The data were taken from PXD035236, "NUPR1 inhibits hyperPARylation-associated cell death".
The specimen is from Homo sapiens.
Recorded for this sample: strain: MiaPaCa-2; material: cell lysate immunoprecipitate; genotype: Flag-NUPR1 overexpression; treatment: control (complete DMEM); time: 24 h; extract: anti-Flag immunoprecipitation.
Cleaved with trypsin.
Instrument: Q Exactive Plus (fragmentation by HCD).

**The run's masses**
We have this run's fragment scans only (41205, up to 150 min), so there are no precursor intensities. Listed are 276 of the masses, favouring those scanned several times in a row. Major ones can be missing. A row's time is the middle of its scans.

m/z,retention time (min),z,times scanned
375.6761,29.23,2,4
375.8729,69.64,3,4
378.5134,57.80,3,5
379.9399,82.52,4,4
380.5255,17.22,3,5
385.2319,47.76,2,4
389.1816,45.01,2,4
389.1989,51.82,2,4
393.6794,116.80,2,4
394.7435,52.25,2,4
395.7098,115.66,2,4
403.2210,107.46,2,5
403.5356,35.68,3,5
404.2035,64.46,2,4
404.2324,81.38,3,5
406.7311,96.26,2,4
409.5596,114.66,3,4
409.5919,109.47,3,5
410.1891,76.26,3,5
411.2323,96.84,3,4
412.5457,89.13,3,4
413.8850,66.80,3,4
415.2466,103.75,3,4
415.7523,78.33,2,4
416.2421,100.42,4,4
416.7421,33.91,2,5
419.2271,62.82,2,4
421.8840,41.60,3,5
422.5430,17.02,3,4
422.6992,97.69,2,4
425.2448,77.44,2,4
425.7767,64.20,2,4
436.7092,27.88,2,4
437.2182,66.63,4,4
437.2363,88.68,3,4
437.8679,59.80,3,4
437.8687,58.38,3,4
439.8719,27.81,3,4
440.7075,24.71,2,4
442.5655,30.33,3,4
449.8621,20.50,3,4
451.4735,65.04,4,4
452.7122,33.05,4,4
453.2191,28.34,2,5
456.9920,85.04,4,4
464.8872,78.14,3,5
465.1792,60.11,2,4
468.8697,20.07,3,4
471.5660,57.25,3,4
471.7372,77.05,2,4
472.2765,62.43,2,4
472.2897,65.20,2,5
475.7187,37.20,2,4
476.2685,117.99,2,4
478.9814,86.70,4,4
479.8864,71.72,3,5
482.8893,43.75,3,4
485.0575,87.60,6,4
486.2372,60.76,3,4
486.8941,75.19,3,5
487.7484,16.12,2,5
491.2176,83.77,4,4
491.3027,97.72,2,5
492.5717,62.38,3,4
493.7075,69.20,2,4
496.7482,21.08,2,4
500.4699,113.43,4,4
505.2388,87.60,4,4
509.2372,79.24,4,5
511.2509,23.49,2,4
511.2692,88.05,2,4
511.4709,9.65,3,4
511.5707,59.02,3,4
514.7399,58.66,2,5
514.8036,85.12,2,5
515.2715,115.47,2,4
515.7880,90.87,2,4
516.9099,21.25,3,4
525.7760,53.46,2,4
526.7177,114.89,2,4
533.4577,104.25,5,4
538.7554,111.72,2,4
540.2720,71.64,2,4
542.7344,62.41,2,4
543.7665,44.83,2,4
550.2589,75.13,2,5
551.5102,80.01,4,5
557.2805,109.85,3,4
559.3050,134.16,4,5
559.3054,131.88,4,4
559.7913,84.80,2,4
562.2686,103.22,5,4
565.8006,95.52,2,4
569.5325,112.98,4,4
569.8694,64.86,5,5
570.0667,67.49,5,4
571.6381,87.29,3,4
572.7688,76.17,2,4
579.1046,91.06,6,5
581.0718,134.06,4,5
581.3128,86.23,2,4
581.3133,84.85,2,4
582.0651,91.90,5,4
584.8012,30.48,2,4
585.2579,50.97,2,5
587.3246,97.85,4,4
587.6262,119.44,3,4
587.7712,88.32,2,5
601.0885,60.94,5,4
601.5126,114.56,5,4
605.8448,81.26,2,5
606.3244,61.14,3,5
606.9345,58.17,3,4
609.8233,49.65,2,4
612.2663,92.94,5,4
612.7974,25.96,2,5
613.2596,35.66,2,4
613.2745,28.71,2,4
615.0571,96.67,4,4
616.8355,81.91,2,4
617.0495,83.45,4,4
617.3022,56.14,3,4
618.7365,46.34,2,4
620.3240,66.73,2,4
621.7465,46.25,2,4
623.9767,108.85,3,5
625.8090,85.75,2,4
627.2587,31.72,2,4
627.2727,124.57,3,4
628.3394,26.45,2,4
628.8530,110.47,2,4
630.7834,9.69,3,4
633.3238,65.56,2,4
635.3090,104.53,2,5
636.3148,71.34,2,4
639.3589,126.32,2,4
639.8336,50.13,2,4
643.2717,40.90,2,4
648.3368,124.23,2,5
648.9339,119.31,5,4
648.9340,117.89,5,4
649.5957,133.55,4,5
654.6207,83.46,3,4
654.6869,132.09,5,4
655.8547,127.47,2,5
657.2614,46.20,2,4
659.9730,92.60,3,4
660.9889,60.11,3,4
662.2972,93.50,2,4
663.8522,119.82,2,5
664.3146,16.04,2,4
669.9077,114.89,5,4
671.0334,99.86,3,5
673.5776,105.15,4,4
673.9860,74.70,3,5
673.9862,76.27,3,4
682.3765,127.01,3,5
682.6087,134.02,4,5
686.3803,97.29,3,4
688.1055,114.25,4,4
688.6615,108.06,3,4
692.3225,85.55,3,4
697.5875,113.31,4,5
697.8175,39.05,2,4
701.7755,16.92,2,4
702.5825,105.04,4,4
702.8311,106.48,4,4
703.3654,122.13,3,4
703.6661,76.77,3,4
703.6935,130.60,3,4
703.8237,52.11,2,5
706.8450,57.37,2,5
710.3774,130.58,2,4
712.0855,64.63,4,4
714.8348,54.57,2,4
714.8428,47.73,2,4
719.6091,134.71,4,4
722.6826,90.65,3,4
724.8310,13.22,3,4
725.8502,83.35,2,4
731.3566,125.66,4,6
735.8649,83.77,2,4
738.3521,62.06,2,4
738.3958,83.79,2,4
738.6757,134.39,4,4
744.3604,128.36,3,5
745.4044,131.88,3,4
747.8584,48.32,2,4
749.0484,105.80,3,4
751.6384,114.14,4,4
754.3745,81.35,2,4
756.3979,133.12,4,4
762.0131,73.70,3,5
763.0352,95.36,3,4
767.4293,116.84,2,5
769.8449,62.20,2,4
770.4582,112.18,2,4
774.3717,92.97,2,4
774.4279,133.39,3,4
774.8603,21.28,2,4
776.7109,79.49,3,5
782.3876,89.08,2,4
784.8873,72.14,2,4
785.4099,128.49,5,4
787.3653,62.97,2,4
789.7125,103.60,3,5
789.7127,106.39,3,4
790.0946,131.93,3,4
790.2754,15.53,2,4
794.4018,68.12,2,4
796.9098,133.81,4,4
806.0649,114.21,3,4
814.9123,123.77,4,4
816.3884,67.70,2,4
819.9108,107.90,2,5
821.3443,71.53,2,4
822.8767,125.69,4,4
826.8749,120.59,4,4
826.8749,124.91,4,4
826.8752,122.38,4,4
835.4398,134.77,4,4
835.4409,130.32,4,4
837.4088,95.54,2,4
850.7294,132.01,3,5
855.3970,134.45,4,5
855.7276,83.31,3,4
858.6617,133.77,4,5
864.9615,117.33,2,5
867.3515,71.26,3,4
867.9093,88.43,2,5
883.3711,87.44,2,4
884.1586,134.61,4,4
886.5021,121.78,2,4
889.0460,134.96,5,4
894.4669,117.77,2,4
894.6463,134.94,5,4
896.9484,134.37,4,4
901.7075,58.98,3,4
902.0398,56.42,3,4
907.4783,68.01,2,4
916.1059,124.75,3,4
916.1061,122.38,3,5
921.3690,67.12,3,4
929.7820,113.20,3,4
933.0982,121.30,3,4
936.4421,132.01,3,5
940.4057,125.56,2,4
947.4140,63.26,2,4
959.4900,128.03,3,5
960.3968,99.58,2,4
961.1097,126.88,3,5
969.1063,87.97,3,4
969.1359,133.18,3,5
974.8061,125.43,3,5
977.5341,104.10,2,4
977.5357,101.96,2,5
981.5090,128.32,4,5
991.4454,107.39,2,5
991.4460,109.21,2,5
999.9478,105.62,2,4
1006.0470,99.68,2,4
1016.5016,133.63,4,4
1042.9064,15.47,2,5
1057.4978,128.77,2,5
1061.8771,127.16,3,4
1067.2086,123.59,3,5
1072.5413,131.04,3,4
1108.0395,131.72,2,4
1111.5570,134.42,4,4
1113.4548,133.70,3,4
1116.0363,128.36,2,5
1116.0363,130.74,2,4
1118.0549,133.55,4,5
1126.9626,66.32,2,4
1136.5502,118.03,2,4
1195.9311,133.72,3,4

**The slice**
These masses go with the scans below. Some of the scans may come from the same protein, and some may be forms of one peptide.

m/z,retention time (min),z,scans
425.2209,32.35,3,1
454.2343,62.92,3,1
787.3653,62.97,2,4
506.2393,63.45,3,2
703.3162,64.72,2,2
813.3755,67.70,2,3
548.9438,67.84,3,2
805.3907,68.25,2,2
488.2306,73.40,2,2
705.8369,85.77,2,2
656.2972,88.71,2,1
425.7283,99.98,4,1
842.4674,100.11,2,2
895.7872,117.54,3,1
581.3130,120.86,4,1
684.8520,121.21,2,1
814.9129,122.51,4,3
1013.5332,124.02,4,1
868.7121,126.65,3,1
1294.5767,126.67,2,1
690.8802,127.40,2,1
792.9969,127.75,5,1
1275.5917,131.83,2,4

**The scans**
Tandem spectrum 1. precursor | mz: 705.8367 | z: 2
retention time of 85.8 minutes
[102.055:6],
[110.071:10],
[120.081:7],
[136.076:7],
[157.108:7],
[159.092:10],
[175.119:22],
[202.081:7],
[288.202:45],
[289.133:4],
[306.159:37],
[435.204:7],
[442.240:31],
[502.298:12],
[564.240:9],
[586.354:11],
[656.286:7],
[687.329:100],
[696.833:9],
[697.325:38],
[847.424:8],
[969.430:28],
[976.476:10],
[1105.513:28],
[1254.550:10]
Likeliest peptide: RLGDLYEEEMR - firm
Explained peaks: precursor-17(2+) at 697.325; y2 at 306.159; b4 at 442.240; b9 at 1105.513; y7 at 969.430; y1 at 175.119; b8 at 976.476; y10 at 1254.550; y4 at 564.240; precursor-18(2+) at 696.833; b7 at 847.424; immonium Y at 136.076; y3 at 435.204; y1-18 at 157.108; immonium E at 102.055; y2-17 at 289.133

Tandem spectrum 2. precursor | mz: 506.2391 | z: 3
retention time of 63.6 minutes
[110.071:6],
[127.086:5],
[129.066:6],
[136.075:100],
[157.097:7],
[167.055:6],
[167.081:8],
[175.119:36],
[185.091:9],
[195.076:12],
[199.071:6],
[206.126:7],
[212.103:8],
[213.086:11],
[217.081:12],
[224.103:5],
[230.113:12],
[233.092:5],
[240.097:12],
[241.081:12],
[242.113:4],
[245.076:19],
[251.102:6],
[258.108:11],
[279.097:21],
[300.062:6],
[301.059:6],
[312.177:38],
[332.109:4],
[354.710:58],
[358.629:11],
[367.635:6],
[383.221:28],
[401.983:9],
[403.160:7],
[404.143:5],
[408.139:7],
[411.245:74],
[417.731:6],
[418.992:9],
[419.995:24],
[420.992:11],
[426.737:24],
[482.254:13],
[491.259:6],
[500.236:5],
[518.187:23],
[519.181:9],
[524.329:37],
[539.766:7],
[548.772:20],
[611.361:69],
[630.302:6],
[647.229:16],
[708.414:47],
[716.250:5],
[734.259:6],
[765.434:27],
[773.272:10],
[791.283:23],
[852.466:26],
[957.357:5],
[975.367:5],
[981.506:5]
Likeliest peptide: QEYDESGPSIVHR - firm
Explained peaks: immonium Y at 136.075; y3 at 411.245; y5 at 611.361; y6(2+) at 354.710; y6 at 708.414; y2 at 312.177; y4 at 524.329; y1 at 175.119; y7(2+) at 383.221; y7 at 765.434; y8 at 852.466; y8(2+) at 426.737; b4-18 at 518.187; b7-18 at 791.283; int YD at 279.097; y10(2+) at 548.772; int DE at 245.076; b5-18 at 647.229; y9-18(2+) at 482.254; b2-17 at 241.081; int ES at 217.081; a2 at 230.113; b2-18 at 240.097; b2 at 258.108; int PS at 185.091; int PS-18 at 167.081; int EYD at 408.139; y10-18(2+) at 539.766; int PS-28 at 157.097; y3(2+) at 206.126; b3-18 at 403.160; y9(2+) at 491.259; int YD-28 at 251.102; y8-18(2+) at 417.731; immonium H at 110.071; y11(2+) at 630.302; b6-18 at 734.259; int ES-18 at 199.071; b9-18 at 975.367; precursor-18(3+) at 500.236; b3-17 at 404.143; int SGP-18 at 224.103; y9 at 981.506; int DES at 332.109; int SGP at 242.113

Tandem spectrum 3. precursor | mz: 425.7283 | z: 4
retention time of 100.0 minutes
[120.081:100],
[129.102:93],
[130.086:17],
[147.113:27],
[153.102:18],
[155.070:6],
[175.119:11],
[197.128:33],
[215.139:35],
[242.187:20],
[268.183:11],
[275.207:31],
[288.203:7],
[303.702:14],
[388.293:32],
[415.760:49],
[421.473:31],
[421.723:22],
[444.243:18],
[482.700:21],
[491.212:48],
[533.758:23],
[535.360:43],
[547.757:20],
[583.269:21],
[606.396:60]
Likeliest peptide: KVESLQEEIAFLKK plus a calcium ion in place of two protons (+37.947 Da), site not determined - good
Explained peaks: immonium F at 120.081; y1-18 at 129.102; y5 at 606.396; y7-18(2+) at 415.760; b8(2+) at 491.212; y4 at 535.360; y3 at 388.293; y2 at 275.207; precursor-17(4+) at 421.473; y1 at 147.113; precursor-17(4+) 13C at 421.723; b8-17(2+) at 482.700; b10(2+) at 583.269; int LK at 242.187; b9(2+) at 547.757; b4 at 444.243; y1-17 at 130.086; y5(2+) at 303.702; y4(2+) at 268.183

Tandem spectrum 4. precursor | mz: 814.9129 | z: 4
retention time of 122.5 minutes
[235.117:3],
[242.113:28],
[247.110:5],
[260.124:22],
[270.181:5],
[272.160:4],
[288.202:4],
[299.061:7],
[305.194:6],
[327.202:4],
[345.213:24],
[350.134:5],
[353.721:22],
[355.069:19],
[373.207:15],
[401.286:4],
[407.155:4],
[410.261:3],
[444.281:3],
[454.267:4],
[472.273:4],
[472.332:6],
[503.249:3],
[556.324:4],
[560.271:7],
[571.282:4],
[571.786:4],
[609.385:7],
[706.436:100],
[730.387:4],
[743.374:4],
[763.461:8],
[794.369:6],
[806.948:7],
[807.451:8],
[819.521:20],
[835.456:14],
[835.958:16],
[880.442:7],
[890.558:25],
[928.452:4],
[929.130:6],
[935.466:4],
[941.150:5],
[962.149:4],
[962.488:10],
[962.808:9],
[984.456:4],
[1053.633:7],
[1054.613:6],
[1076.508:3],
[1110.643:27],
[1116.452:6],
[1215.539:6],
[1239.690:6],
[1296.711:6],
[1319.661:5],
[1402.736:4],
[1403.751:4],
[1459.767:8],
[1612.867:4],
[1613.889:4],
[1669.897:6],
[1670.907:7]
Likeliest peptide: TTGIVM[+15.9949]DSGDGVTHTVPIYE[+57.0215]GYALPHAILR - fair
Explained peaks: y6 at 706.436; b3-18 at 242.113; y10 at 1110.643; y8 at 890.558; y6-17(2+) at 345.213; y6(2+) at 353.721; b3 at 260.124; y7 at 819.521; y14(2+) 13C at 835.958; b4 at 373.207; y14(2+) at 835.456; y26(3+) 13C at 962.488; y12 at 1459.767; y14 13C at 1670.907; y9 at 1053.633; int PIYE[+57.0215] at 560.271; y5 at 609.385; y14 at 1669.897; y5(2+) at 305.194; y11 at 1296.711; y25(3+) at 929.130; b16(2+) at 794.369; int VM[+15.9949] at 247.110; int YE[+57.0215] at 350.134; y24(2+) at 1319.661; int GIV at 270.181; y3 at 401.286; y12(2+) at 730.387; y26(3+) at 962.149; int TGI at 272.160; b5 at 472.273; y2 at 288.202; b5-18 at 454.267; int YE[+57.0215]G at 407.155; a5 at 444.281; int PH at 235.117; y7(2+) at 410.261

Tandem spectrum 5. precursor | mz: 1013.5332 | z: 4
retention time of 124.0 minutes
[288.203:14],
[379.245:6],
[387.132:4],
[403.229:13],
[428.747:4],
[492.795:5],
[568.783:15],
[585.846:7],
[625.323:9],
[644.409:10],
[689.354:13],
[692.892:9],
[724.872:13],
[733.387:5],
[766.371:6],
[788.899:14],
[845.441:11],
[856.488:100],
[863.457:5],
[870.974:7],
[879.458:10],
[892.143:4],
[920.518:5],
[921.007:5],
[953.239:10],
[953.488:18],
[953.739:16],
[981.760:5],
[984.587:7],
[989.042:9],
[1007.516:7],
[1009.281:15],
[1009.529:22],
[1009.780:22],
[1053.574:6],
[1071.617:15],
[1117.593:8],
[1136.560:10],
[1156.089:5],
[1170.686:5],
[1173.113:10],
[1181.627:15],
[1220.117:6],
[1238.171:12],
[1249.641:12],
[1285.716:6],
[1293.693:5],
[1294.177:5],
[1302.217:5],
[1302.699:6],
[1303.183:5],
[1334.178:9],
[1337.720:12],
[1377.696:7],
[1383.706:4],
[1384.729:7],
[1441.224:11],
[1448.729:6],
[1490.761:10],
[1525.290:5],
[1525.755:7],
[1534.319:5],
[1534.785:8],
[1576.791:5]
Likeliest peptide: KLHEEEIQELQAQIQEQHVQIDVDVSKPDLTAALR - firm
Explained peaks: y8 at 856.488; precursor-17(4+) 13C2 at 1009.780; precursor-17(4+) 13C at 1009.529; y33(4+) 13C at 953.488; y33(4+) 13C2 at 953.739; y21(2+) at 1181.627; precursor-17(4+) at 1009.281; y10 at 1071.617; b9(2+) at 568.783; y2 at 288.203; b13(2+) at 788.899; b12(2+) at 724.872; b11(2+) at 689.354; b10 at 1249.641; y24(2+) at 1337.720; y22(2+) at 1238.171; b24(2+) at 1441.224; b14(2+) at 845.441; b7 at 879.458; b9 at 1136.560; y33(4+) at 953.239; b25(2+) at 1490.761; y6 at 644.409; y21-17(2+) at 1173.113; y13(2+) at 692.892; y18(2+) at 989.042; b10(2+) at 625.323; b22(2+) at 1334.178; y20(2+) at 1117.593; b11 at 1377.696; y9 at 984.587; y11(2+) at 585.846; y16(2+) at 870.974; b26-17(2+) at 1525.755; b8 at 1007.516; b6 at 766.371; y12 at 1285.716; b3 at 379.245; b20(2+) at 1220.117; b12 at 1448.729; y9(2+) at 492.795; b19(2+) at 1156.089; y11 at 1170.686; y17(2+) at 920.518; b13 at 1576.791; b23(2+) at 1383.706; y8(2+) at 428.747; y24(3+) at 892.143

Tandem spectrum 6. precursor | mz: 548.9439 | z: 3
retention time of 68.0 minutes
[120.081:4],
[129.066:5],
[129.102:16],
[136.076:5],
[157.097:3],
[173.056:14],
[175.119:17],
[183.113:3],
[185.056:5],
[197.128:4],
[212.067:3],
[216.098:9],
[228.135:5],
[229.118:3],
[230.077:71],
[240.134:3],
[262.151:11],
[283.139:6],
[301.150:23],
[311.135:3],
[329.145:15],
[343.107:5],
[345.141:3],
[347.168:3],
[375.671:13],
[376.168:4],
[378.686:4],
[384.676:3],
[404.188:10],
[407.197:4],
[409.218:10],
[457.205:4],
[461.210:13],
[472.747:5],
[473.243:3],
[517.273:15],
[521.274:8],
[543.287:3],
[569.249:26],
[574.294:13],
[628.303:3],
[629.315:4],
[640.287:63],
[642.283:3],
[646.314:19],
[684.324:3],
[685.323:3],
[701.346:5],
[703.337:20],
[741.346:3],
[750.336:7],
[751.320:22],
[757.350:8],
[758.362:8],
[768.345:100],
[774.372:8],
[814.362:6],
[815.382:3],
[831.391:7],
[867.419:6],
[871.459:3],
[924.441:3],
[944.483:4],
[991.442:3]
Likeliest peptide: none found

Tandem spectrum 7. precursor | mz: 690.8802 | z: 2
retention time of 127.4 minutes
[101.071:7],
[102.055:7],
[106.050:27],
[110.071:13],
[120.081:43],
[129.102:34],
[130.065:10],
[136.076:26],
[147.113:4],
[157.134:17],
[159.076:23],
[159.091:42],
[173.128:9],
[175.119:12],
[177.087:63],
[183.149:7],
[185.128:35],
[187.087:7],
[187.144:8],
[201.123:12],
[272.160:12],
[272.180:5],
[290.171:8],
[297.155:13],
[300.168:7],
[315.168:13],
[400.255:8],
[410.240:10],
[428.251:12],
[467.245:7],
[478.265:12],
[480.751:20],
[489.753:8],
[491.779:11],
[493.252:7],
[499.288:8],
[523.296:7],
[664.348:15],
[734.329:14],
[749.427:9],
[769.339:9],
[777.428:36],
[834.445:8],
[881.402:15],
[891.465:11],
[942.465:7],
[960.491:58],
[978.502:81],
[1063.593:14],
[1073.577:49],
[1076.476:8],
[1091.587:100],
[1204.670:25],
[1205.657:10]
Likeliest peptide: KYSVWIGGSILAS - firm
Explained peaks: b10 at 1091.587; b9 at 978.502; y2 at 177.087; b9-18 at 960.491; b10-18 at 1073.577; immonium W at 159.091; b6 at 777.428; int LA at 185.128; y1 at 106.050; immonium Y at 136.076; b11 at 1204.670; y2-18 at 159.076; b9-18(2+) at 480.751; int LA-28 at 157.134; b5 at 664.348; a10 at 1063.593; int IGGS at 315.168; y3-18 at 272.160; int SI at 201.123; b4 at 478.265; b8 at 891.465; int SI-28 at 173.128; y3 at 290.171; b9(2+) at 489.753; b7 at 834.445; int WI at 300.168

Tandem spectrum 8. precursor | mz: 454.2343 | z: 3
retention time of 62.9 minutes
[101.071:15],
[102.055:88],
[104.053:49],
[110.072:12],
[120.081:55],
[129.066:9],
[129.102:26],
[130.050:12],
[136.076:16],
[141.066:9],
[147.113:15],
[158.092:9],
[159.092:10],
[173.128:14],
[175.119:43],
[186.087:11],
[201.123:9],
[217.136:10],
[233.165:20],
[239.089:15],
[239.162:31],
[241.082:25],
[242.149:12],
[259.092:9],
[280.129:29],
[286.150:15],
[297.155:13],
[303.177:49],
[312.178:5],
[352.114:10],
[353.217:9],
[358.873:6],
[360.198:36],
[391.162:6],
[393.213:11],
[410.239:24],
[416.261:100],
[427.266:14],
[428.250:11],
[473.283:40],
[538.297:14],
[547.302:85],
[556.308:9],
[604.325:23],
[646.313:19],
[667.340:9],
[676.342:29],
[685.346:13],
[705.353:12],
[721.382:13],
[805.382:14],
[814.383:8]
Likeliest peptide: EK[+57.0215]LQEEMLQR - tentative; or E[+57.0215]KLQEEMLQR - speculative; or [+57.0215]-EKLQEEMLQR - speculative
Explained peaks for the leading candidate: y3 at 416.261; a1 at 102.055; y4 at 547.302; y2 at 303.177; immonium M at 104.053; y1 at 175.119; y5 at 676.342; int EE-18 at 241.082; b3-18 at 410.239; y2-17 at 286.150; immonium Q at 101.071; y6 at 805.382; int K[+57.0215]LQ at 427.266; b4-18 at 538.297; b5 at 685.346; b2-18 at 297.155; int LQ at 242.149; b3 at 428.250; b4 at 556.308; int EE at 259.092; b5-18 at 667.340; y1-17 at 158.092

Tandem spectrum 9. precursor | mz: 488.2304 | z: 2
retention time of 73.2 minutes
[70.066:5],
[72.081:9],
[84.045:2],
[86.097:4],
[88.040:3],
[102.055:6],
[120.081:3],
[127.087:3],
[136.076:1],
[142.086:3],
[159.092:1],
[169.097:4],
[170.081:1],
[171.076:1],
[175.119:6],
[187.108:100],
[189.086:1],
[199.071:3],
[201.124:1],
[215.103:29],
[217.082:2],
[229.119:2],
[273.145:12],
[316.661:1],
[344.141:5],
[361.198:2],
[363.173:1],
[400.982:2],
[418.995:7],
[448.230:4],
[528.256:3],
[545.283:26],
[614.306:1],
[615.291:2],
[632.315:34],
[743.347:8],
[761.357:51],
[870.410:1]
Likeliest peptide: DVESPSWR - firm
Explained peaks: a2 at 187.108; y6 at 761.357; y5 at 632.315; b2 at 215.103; y4 at 545.283; y4(2+) at 273.145; immonium V at 72.081; y6-18 at 743.347; y1 at 175.119; immonium E at 102.055; immonium P at 70.066; b3 at 344.141; y3 at 448.230; y4-17 at 528.256; a1 at 88.040; int ES-18 at 199.071; immonium E-18 at 84.045; y2 at 361.198; int ES at 217.082; int VE at 229.119; y5-17 at 615.291; y5(2+) at 316.661; immonium W at 159.092; int ES-28 at 189.086; y5-18 at 614.306; int VE-28 at 201.124

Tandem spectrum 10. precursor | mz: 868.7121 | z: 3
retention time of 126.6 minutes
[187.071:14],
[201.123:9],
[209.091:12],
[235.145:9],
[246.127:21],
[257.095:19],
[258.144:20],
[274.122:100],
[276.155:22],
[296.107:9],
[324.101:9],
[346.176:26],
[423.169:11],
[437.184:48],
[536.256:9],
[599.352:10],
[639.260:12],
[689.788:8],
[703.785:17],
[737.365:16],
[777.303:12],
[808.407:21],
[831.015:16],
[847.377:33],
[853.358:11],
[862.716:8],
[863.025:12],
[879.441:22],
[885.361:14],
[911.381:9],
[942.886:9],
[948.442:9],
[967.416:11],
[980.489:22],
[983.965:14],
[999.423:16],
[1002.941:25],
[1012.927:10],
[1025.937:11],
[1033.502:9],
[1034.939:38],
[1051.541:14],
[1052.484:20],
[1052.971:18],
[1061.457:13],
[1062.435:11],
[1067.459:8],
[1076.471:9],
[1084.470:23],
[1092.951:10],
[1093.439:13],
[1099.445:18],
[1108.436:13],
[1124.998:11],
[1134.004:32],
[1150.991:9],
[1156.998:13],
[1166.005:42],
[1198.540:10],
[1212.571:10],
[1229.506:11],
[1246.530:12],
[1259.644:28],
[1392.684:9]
Likeliest peptide: LC[+57.0215]YVALDFEQEM[+15.9949]ATAASSSSLEK + a potassium ion in place of a proton (+37.956 Da) (site open) - good
Explained peaks: b2 at 274.122; b3 at 437.184; y21(2+) at 1166.005; y19(2+) at 1034.939; precursor-64(3+) at 847.377; y21-64(2+) at 1134.004; y19-64(2+) at 1002.941; y20(2+) at 1084.470; y10 at 980.489; y2 at 276.155; y9 at 879.441; a2 at 246.127; y8 at 808.407; y2-18 at 258.144; y18(2+) at 999.423; y22(3+) at 831.015; y7 at 737.365; y16(2+) at 885.361; y21-18(2+) at 1156.998; precursor-17(3+) at 863.025; y18-64(2+) at 967.416; y19-18(2+) at 1025.937; int C[+57.0215]YV at 423.169; int C[+57.0215]Y-28 at 296.107; y11-18 at 1033.502; b4 at 536.256; y17(2+) at 942.886; int C[+57.0215]Y at 324.101; int SL at 201.123; precursor-18(3+) at 862.716

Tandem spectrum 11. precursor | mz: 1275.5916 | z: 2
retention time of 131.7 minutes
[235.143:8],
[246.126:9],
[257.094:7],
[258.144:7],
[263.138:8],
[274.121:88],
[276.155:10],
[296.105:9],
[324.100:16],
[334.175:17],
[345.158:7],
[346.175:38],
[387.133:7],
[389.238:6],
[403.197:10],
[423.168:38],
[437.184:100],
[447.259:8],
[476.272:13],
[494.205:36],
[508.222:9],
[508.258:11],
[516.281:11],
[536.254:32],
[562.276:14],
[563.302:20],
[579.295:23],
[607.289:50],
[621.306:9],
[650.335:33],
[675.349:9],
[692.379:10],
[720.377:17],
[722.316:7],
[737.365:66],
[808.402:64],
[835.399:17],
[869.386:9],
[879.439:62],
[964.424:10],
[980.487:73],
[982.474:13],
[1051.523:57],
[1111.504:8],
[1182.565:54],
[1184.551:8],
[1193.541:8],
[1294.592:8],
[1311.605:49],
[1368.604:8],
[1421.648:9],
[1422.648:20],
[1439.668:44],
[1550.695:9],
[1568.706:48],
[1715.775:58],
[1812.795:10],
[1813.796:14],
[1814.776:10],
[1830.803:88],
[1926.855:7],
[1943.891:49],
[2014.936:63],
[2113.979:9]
Relative to scan 10, this peptide measures about 53.95 Da lighter. Recurring here: that scan's b2, b3, b4, y2, y7, y8, y9 and y10.
Likeliest peptide: LC[+57.0215]YVALDFEQEMATAASSSSLEK - firm
Explained peaks: b3 at 437.184; y17 at 1830.803; b2 at 274.121; y10 at 980.487; y7 at 737.365; y8 at 808.402; y19 at 2014.936; y9 at 879.439; y16 at 1715.775; y11 at 1051.523; y12 at 1182.565; b5 at 607.289; y18 at 1943.891; y13 at 1311.605; y15 at 1568.706; y14 at 1439.668; int C[+57.0215]YV at 423.168; int C[+57.0215]YVA at 494.205; y6 at 650.335; b4 at 536.254; a5 at 579.295; y5 at 563.302; y14-17 at 1422.648; b7 at 835.399; int YVA at 334.175; b6 at 720.377; int C[+57.0215]Y at 324.100; b16 at 1813.796; y4 at 476.272; b8 at 982.474; a4 at 508.258; y2 at 276.155; y17-18 at 1812.795; a6 at 692.379; y15-18 at 1550.695; y20 at 2113.979; y14-18 at 1421.648; a2 at 246.126; int C[+57.0215]Y-28 at 296.105; int YV at 263.138; int YV-28 at 235.143; b9 at 1111.504; b11 at 1368.604; int YVAL at 447.259; y18-17 at 1926.855; y2-18 at 258.144; y3 at 389.238

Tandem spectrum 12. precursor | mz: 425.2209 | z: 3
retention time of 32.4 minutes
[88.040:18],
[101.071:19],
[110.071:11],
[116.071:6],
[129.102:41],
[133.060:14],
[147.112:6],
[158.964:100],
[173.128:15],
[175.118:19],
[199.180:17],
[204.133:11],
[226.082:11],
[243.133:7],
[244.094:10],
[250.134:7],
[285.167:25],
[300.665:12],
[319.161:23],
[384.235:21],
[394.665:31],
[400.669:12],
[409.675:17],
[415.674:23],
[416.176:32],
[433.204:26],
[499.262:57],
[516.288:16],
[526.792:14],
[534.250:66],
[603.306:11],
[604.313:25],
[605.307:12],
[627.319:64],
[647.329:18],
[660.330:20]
Likeliest peptide: RQVDQLTND[+57.0215]K - fair
Explained peaks: y4 at 534.250; b5 at 627.319; b4 at 499.262; y1-18 at 129.102; y3-17 at 416.176; y3 at 433.204; b2 at 285.167; y2 at 319.161; b3 at 384.235; immonium Q at 101.071; immonium D at 88.040; y5 at 647.329; int DQ at 244.094; b4(2+) at 250.134; y1 at 147.112

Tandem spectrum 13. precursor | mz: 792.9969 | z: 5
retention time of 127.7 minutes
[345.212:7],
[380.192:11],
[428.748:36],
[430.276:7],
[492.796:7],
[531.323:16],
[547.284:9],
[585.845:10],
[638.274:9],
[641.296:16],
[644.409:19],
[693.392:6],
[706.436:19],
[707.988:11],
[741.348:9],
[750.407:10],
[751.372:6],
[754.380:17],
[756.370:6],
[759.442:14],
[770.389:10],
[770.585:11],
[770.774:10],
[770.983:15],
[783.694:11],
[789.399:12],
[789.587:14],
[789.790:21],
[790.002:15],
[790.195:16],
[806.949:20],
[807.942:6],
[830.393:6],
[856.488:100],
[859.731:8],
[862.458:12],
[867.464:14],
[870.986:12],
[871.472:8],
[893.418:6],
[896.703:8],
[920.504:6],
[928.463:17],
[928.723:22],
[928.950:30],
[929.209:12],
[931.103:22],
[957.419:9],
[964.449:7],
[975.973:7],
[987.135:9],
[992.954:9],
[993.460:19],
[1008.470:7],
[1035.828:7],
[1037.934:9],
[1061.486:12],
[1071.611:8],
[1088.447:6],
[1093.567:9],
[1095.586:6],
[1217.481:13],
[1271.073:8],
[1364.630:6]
Relative to scan 5, this peptide measures about 90.16 Da lighter. The peaks in common include that scan's y6, y8, y8(2+), y9(2+), y10, y11(2+), y16(2+) and y17(2+).
Likeliest peptide: LHEEEIQELQAQIQEQHVQIDVDVSKPDLTAALR + a calcium ion in place of two protons (+37.947 Da) (site open) - good
Explained peaks: y8 at 856.488; y8(2+) at 428.748; b23(3+) at 931.103; precursor-17(5+) 13C at 789.790; y15(2+) at 806.949; y6 at 644.409; b16(2+) 13C at 993.460; y5 at 531.323; precursor-17(5+) at 789.587; y7 at 759.442; b17(2+) at 1061.486; precursor-18(5+) at 789.399; y16(2+) at 870.986; y16-17(2+) at 862.458; b17(3+) at 707.988; b19(3+) at 783.694; b3 at 380.192; y11(2+) at 585.845; y14(2+) at 750.407; b5 at 638.274; b16(2+) at 992.954; y10 at 1071.611; b21(3+) at 859.731; y4 at 430.276; y9(2+) at 492.796; b26(3+) at 1035.828; b8 at 1008.470; y17(2+) at 920.504; b6 at 751.372

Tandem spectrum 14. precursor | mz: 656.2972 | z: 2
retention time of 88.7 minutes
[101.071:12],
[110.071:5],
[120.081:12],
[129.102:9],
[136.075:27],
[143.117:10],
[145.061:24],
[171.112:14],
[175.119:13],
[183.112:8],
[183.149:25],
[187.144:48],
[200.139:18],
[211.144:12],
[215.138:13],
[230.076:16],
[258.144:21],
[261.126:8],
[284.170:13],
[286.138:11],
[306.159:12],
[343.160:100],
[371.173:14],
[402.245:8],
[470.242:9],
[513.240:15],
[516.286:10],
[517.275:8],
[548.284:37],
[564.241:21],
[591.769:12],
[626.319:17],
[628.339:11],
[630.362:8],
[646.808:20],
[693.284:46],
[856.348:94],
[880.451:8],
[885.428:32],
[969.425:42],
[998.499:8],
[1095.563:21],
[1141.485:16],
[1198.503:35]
Compared with scan 1, the neutral mass is about 99.08 Da lighter. The peaks in common include that scan's y1, y2, y4 and y7. Moved by the same mass: scan 1's b4 to 343.160 (b3 here).
Likeliest peptide: LGD[+57.0215]LYEEEMR - good
Explained peaks: b3 at 343.160; y6 at 856.348; y5 at 693.284; y7 at 969.425; y9 at 1198.503; immonium Y at 136.075; y4 at 564.241; int D[+57.0215]L-28 at 258.144; int GD[+57.0215] at 230.076; y8 at 1141.485; b2 at 171.112; y1 at 175.119; y2 at 306.159; int D[+57.0215]L at 286.138; a2 at 143.117

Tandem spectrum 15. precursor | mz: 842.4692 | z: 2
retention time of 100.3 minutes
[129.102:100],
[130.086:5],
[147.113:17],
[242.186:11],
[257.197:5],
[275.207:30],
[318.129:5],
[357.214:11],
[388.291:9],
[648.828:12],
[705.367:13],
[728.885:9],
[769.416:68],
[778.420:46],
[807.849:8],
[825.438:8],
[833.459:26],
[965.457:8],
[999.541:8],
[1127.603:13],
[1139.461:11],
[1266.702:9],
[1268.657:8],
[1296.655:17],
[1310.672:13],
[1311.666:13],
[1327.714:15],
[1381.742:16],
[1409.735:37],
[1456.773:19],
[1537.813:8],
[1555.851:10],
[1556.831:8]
Relative to scan 3, the neutral mass is about 15.96 Da lighter. The peaks in common include that scan's y1, y2 and y3.
Likeliest peptide: KVESLQEEIAFLKK plus a sodium ion in place of a proton (+21.982 Da), site not determined - good
Explained peaks: y1-18 at 129.102; b13(2+) at 769.416; y13(2+) at 778.420; b12 at 1409.735; y2 at 275.207; precursor-18(2+) at 833.459; y12 at 1456.773; b11 at 1296.655; y1 at 147.113; a12 at 1381.742; y11 at 1327.714; b12(2+) at 705.367; y9 at 1127.603; y11-17 13C at 1311.666; y11-17 at 1310.672; b11(2+) at 648.828; b3 at 357.214; int LK at 242.186; y13 at 1555.851; y3 at 388.291; y12(2+) at 728.885; y8 at 999.541; b13 at 1537.813; b8 at 965.457; y1-17 at 130.086; y2-18 at 257.197

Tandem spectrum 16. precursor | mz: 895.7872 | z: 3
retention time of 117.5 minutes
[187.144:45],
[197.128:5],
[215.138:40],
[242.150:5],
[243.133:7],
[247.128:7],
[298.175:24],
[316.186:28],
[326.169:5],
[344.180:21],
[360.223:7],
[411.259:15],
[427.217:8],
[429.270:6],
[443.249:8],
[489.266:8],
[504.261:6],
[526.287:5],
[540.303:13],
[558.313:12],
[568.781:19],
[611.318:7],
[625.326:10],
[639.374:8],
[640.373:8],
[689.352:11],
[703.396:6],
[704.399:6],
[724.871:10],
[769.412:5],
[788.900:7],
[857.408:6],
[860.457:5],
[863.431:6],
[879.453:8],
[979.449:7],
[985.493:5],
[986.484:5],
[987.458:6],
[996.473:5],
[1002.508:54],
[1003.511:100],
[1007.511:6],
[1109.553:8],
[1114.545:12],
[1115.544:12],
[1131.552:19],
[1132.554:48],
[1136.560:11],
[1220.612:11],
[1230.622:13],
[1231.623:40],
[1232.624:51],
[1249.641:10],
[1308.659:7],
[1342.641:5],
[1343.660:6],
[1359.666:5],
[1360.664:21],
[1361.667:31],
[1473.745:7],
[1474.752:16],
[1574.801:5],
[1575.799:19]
Relative to scan 5, this peptide measures about 1365.76 Da lighter. The peaks in common include scan 5's b8, b9, b9(2+), b10, b10(2+), b11(2+), b12(2+) and b13(2+).
Likeliest peptide: KLHEEEIQELQAQIQEQHVQID - good
Explained peaks: b10-17 at 1232.624; b10-18 at 1231.623; b11-17 13C at 1361.667; b11-17 at 1360.664; b9(2+) at 568.781; b9 at 1136.560; b11(2+) at 689.352; b12(2+) at 724.871; b10(2+) at 625.326; b10 at 1249.641; b7 at 879.453; y9 at 1109.553; y11 at 1308.659; y5 at 611.318; y8-17 at 979.449; b13(2+) at 788.900; y2 at 247.128; b8 at 1007.511; b8(2+) at 504.261; y8 at 996.473

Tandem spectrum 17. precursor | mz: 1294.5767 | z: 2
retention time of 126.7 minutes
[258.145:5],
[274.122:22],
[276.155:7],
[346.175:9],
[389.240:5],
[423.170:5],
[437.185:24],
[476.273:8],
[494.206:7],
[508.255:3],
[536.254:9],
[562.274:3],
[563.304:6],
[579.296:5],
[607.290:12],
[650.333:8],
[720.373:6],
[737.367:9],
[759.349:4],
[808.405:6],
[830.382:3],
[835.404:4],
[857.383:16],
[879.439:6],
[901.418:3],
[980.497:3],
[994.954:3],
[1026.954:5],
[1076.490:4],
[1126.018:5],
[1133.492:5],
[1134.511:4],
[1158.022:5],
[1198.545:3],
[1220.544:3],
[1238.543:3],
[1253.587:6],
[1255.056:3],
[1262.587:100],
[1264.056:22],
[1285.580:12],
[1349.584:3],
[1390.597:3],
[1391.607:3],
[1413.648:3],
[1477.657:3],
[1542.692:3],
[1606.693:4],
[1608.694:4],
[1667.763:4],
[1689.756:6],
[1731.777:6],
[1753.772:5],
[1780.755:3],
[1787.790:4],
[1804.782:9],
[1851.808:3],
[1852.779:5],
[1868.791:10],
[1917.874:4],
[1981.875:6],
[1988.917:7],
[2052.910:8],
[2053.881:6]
Against scan 10, the neutral mass is about 15.98 Da lighter. The peaks in common include that scan's b2, b3, b4, y2, y7, y8, y9 and y10. Shifted by that mass, divided by the ion's charge: scan 10's y19(2+) to 1026.954, y20(2+) to 1076.490, y21(2+) to 1158.022.
Likeliest peptide: LC[+57.0215]YVALDFEQEM[+15.9949]ATAASSSSLEK plus a sodium ion in place of a proton (+21.982 Da), site not determined - good
Explained peaks: precursor-64(2+) at 1262.587; b3 at 437.185; b2 at 274.122; precursor-18(2+) at 1285.580; b5 at 607.290; y17 at 1868.791; b4 at 536.254; y17-64 at 1804.782; y7 at 737.367; y19 at 2052.910; y4 at 476.273; y6 at 650.333; int C[+57.0215]YVA at 494.206; y2 at 276.155; y19-64 at 1988.917; y18 at 1981.875; y5 at 563.304; b6 at 720.373; y16-64 at 1689.756; y9 at 879.439; y8 at 808.405; int C[+57.0215]YV at 423.170; y16 at 1753.772; y21(2+) at 1158.022; y19(2+) at 1026.954; a5 at 579.296; y3 at 389.240; y21-64(2+) at 1126.018; y2-18 at 258.145; y18-64 at 1917.874; b7 at 835.404; y15 at 1606.693; b16-64 at 1787.790; y20(2+) at 1076.490; a4 at 508.255; b16 at 1851.808; y19-64(2+) at 994.954; y14-64 at 1413.648; b11 13C at 1391.607; b15 at 1780.755; b11 at 1390.597; y10 at 980.497; y15-64 at 1542.692; y13 at 1349.584; y14 at 1477.657

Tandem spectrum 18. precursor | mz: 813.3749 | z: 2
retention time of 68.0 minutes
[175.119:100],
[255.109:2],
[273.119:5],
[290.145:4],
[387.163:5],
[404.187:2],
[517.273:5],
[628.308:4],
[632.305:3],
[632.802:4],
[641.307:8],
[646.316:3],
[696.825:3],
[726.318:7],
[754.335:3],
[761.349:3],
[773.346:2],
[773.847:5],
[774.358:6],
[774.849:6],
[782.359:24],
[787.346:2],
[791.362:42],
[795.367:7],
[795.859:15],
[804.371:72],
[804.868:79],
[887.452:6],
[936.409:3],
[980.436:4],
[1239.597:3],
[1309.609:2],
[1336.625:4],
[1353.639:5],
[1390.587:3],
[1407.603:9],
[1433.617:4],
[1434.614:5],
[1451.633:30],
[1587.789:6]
Likeliest peptide: TNEKVELQELNDR with a calcium ion in place of two protons (+37.947 Da); the site is not settled - good
Explained peaks: y1 at 175.119; precursor-17(2+) at 804.868; precursor-18(2+) at 804.371; b12 at 1451.633; b12(2+) at 726.318; y7 at 887.452; b12-17 at 1434.614; y4 at 517.273; y2-17 at 273.119; y3-17 at 387.163; y5-18 at 628.308; b12-18 at 1433.617; y2 at 290.145; b8 at 980.436; y12-17(2+) at 754.335; y11-18(2+) at 696.825; y5 at 646.316; y3 at 404.187

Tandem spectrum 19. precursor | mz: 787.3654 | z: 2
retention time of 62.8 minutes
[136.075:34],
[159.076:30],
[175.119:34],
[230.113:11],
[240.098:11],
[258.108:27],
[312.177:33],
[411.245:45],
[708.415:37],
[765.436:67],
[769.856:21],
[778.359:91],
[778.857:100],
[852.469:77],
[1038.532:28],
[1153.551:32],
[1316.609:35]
Against scan 2, this peptide measures about 57.02 Da heavier. Shared peaks include scan 2's b2, y1, y2, y3, y6, y7 and y8. Moved by the same mass: that scan's y9 to 1038.532.
Likeliest peptide: QEYDE[+57.0215]SGPSIVHR - fair
Explained peaks: precursor-17(2+) at 778.857; precursor-18(2+) at 778.359; y8 at 852.469; y7 at 765.436; y3 at 411.245; y6 at 708.415; y11 at 1316.609; immonium Y at 136.075; y1 at 175.119; y2 at 312.177; y10 at 1153.551; y9 at 1038.532; b2 at 258.108; a2 at 230.113; b2-18 at 240.098

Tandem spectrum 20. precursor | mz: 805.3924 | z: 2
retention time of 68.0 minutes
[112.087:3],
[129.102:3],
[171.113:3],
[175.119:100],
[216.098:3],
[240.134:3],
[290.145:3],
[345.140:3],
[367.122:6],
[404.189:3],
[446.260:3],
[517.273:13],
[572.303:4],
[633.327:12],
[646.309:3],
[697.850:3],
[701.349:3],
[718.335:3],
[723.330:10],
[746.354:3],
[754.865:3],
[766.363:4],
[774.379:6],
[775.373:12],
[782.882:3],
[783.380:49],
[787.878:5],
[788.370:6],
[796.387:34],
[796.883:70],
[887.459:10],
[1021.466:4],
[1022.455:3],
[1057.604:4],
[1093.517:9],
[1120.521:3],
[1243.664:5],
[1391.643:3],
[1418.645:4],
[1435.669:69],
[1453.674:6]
Compared with scan 18, this peptide measures about 15.97 Da lighter. The peaks in common include that scan's y1, y2, y3, y4, y5 and y7. Shifted by that mass, divided by the ion's charge: that scan's b12 to 1435.669, b12(2+) to 718.335.
Likeliest peptide: TNEKVELQELNDR, carrying a sodium ion in place of a proton (+21.982 Da) at an undetermined site - good
Explained peaks: y1 at 175.119; precursor-17(2+) at 796.883; b12 at 1435.669; precursor-18(2+) at 796.387; y4 at 517.273; y7 at 887.459; b6 at 723.330; b9 at 1093.517; y6 at 774.379; b3 at 367.122; y10 at 1243.664; b12-17 at 1418.645; y11(2+) at 697.850; y12-17(2+) at 746.354; b12(2+) at 718.335; y12(2+) at 754.865; immonium R-17 at 112.087; y3 at 404.189; b2 at 216.098; y5 at 646.309; y2 at 290.145

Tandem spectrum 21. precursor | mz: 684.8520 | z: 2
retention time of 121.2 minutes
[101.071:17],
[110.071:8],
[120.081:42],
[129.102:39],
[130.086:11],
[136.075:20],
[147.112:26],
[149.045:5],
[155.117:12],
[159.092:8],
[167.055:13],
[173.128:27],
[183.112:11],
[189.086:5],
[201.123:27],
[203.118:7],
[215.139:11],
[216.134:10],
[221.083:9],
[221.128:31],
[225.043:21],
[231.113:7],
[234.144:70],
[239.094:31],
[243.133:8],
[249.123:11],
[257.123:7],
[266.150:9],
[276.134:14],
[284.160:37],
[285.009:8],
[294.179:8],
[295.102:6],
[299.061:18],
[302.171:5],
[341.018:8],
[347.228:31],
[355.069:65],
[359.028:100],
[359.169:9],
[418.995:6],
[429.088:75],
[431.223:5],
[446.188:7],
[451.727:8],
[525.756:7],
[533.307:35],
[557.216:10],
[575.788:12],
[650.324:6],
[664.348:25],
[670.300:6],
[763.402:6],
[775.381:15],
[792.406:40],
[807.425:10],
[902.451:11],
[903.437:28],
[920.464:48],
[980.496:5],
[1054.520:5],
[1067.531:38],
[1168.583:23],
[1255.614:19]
Likeliest peptide: LSTFQQMWISK - firm
Explained peaks: y2 at 234.144; y7 at 920.464; immonium F at 120.081; y6 at 792.406; y1-18 at 129.102; y8 at 1067.531; b3-18 at 284.160; y4 at 533.307; y3 at 347.228; int TF-28 at 221.128; y7-17 at 903.437; b2 at 201.123; a2 at 173.128; y1 at 147.112; y5 at 664.348; y9 at 1168.583; y10 at 1255.614; immonium Q at 101.071; y6-17 at 775.381; int FQ at 276.134; y9-18(2+) at 575.788; y7-18 at 902.451; y1-17 at 130.086; b2-18 at 183.112; int TF at 249.123; y2-18 at 216.134; immonium W at 159.092; y7-18(2+) at 451.727; int TF-18 at 231.113; int QQ at 257.123; y8-17(2+) at 525.756; int QMW at 446.188; b4-18 at 431.223; int ST at 189.086; b3 at 302.171

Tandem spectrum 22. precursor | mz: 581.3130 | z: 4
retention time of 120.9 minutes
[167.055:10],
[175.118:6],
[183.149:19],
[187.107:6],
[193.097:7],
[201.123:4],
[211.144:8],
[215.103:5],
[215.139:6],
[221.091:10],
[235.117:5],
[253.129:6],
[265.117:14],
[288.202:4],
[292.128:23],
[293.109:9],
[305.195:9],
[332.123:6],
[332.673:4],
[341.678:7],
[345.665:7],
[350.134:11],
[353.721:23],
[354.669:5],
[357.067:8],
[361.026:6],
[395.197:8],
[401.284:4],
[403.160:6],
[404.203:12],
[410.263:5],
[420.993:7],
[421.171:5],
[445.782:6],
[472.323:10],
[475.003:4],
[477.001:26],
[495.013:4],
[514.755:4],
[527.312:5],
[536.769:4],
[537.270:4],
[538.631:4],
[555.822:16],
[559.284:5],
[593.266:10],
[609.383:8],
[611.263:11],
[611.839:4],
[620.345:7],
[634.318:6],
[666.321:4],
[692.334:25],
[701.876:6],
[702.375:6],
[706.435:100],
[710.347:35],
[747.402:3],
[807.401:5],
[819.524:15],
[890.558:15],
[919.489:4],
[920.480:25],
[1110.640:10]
Likeliest peptide: DGVTHTVPIYEGYALPHAILR - firm
Explained peaks: y6 at 706.435; b7 at 710.347; b7-18 at 692.334; b9 at 920.480; y6(2+) at 353.721; int GYA at 292.128; int PI-28 at 183.149; y10(2+) at 555.822; y7 at 819.524; y8 at 890.558; b8(2+) at 404.203; int YEG at 350.134; int GY at 221.091; y4 at 472.323; b6-18 at 593.266; y10 at 1110.640; y5(2+) at 305.195; int PI at 211.144; y5 at 609.383; b8-18(2+) at 395.197; int GY-28 at 193.097; y11(2+) at 620.345; int YEG-18 at 332.123; y12(2+) 13C at 702.375; y8(2+) at 445.782; y1 at 175.118; y12(2+) at 701.876; y7(2+) at 410.263; int PH at 235.117; y9(2+) at 527.312; b8 at 807.401; int EGYA at 421.171; int VT at 201.123; y2 at 288.202; y3 at 401.284

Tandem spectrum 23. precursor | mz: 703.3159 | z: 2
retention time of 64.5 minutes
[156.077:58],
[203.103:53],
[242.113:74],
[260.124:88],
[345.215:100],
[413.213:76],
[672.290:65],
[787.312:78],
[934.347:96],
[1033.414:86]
Likeliest peptide: TTGIVM[+15.9949]DSGDGVTH - firm
Explained peaks: y9 at 934.347; b3 at 260.124; y10 at 1033.414; y8 at 787.312; y4 at 413.213; b3-18 at 242.113; y7 at 672.290; y1 at 156.077; b2 at 203.103

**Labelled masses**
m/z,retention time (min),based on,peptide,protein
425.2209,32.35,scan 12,RQVDQLTND[+57.0215]K (uncertain),"VIM, if the peptide is right"
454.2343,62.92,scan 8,EK[+57.0215]LQEEMLQR (only a guess),"VIM, if the peptide is right"
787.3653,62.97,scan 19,QEYDE[+57.0215]SGPSIVHR (uncertain),"ACTB (or a close relative), if the peptide is right"
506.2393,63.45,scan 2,QEYDESGPSIVHR,ACTB (or a close relative)
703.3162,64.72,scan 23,TTGIVM[+15.9949]DSGDGVTH,ACTB (or a close relative)
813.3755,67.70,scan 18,"TNEKVELQELNDR plus a calcium ion in place of two protons (+37.947 Da), site not determined",VIM (or a close relative)
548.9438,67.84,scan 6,unassigned,-
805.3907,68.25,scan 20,TNEKVELQELNDR with a sodium ion in place of a proton (+21.982 Da); the site is not settled,VIM (or a close relative)
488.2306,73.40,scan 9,DVESPSWR,MYO1C
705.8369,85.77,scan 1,RLGDLYEEEMR,VIM
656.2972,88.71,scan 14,LGD[+57.0215]LYEEEMR,VIM
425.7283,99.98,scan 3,KVESLQEEIAFLKK with a calcium ion in place of two protons (+37.947 Da); the site is not settled,VIM
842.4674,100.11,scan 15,KVESLQEEIAFLKK with a sodium ion in place of a proton (+21.982 Da) (unlocalised),VIM
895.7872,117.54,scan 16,KLHEEEIQELQAQIQEQHVQID,VIM
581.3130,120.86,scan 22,DGVTHTVPIYEGYALPHAILR,ACTB (or a close relative)
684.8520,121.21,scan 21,LSTFQQMWISK,ACTB (or a close relative)
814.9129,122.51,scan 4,TTGIVM[+15.9949]DSGDGVTHTVPIYE[+57.0215]GYALPHAILR (uncertain),"ACTB (or a close relative), if the peptide is right"
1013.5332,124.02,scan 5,KLHEEEIQELQAQIQEQHVQIDVDVSKPDLTAALR,VIM
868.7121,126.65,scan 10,"LC[+57.0215]YVALDFEQEM[+15.9949]ATAASSSSLEK, carrying a potassium ion in place of a proton (+37.956 Da) at an undetermined site",ACTB (or a close relative)
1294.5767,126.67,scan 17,LC[+57.0215]YVALDFEQEM[+15.9949]ATAASSSSLEK + a sodium ion in place of a proton (+21.982 Da) (site open),ACTB (or a close relative)
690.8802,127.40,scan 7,KYSVWIGGSILAS,ACTB (or a close relative)
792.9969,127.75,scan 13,"LHEEEIQELQAQIQEQHVQIDVDVSKPDLTAALR and a calcium ion in place of two protons (+37.947 Da), position not fixed by the fragments",VIM
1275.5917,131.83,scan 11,LC[+57.0215]YVALDFEQEMATAASSSSLEK,ACTB (or a close relative)

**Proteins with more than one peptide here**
- Scans 1, 3, 5, 13, 14, 15, 16, 18 and 20: 7 peptides of Vimentin (VIM, P08670). These scans cover residues 101-113, 145-155 and 223-270 of its 466 residues. 1 of the peptides could also come from a close relative. Scans 8 and 12 may belong here too.
- Scans 2, 7, 10, 11, 17, 21, 22 and 23: 6 peptides of Actin, cytoplasmic 1 (ACTB, P60709). These scans cover residues 148-177, 216-238 and 336-372 of its 375 residues. Each could also come from a close relative. Scans 4 and 19 may belong here too.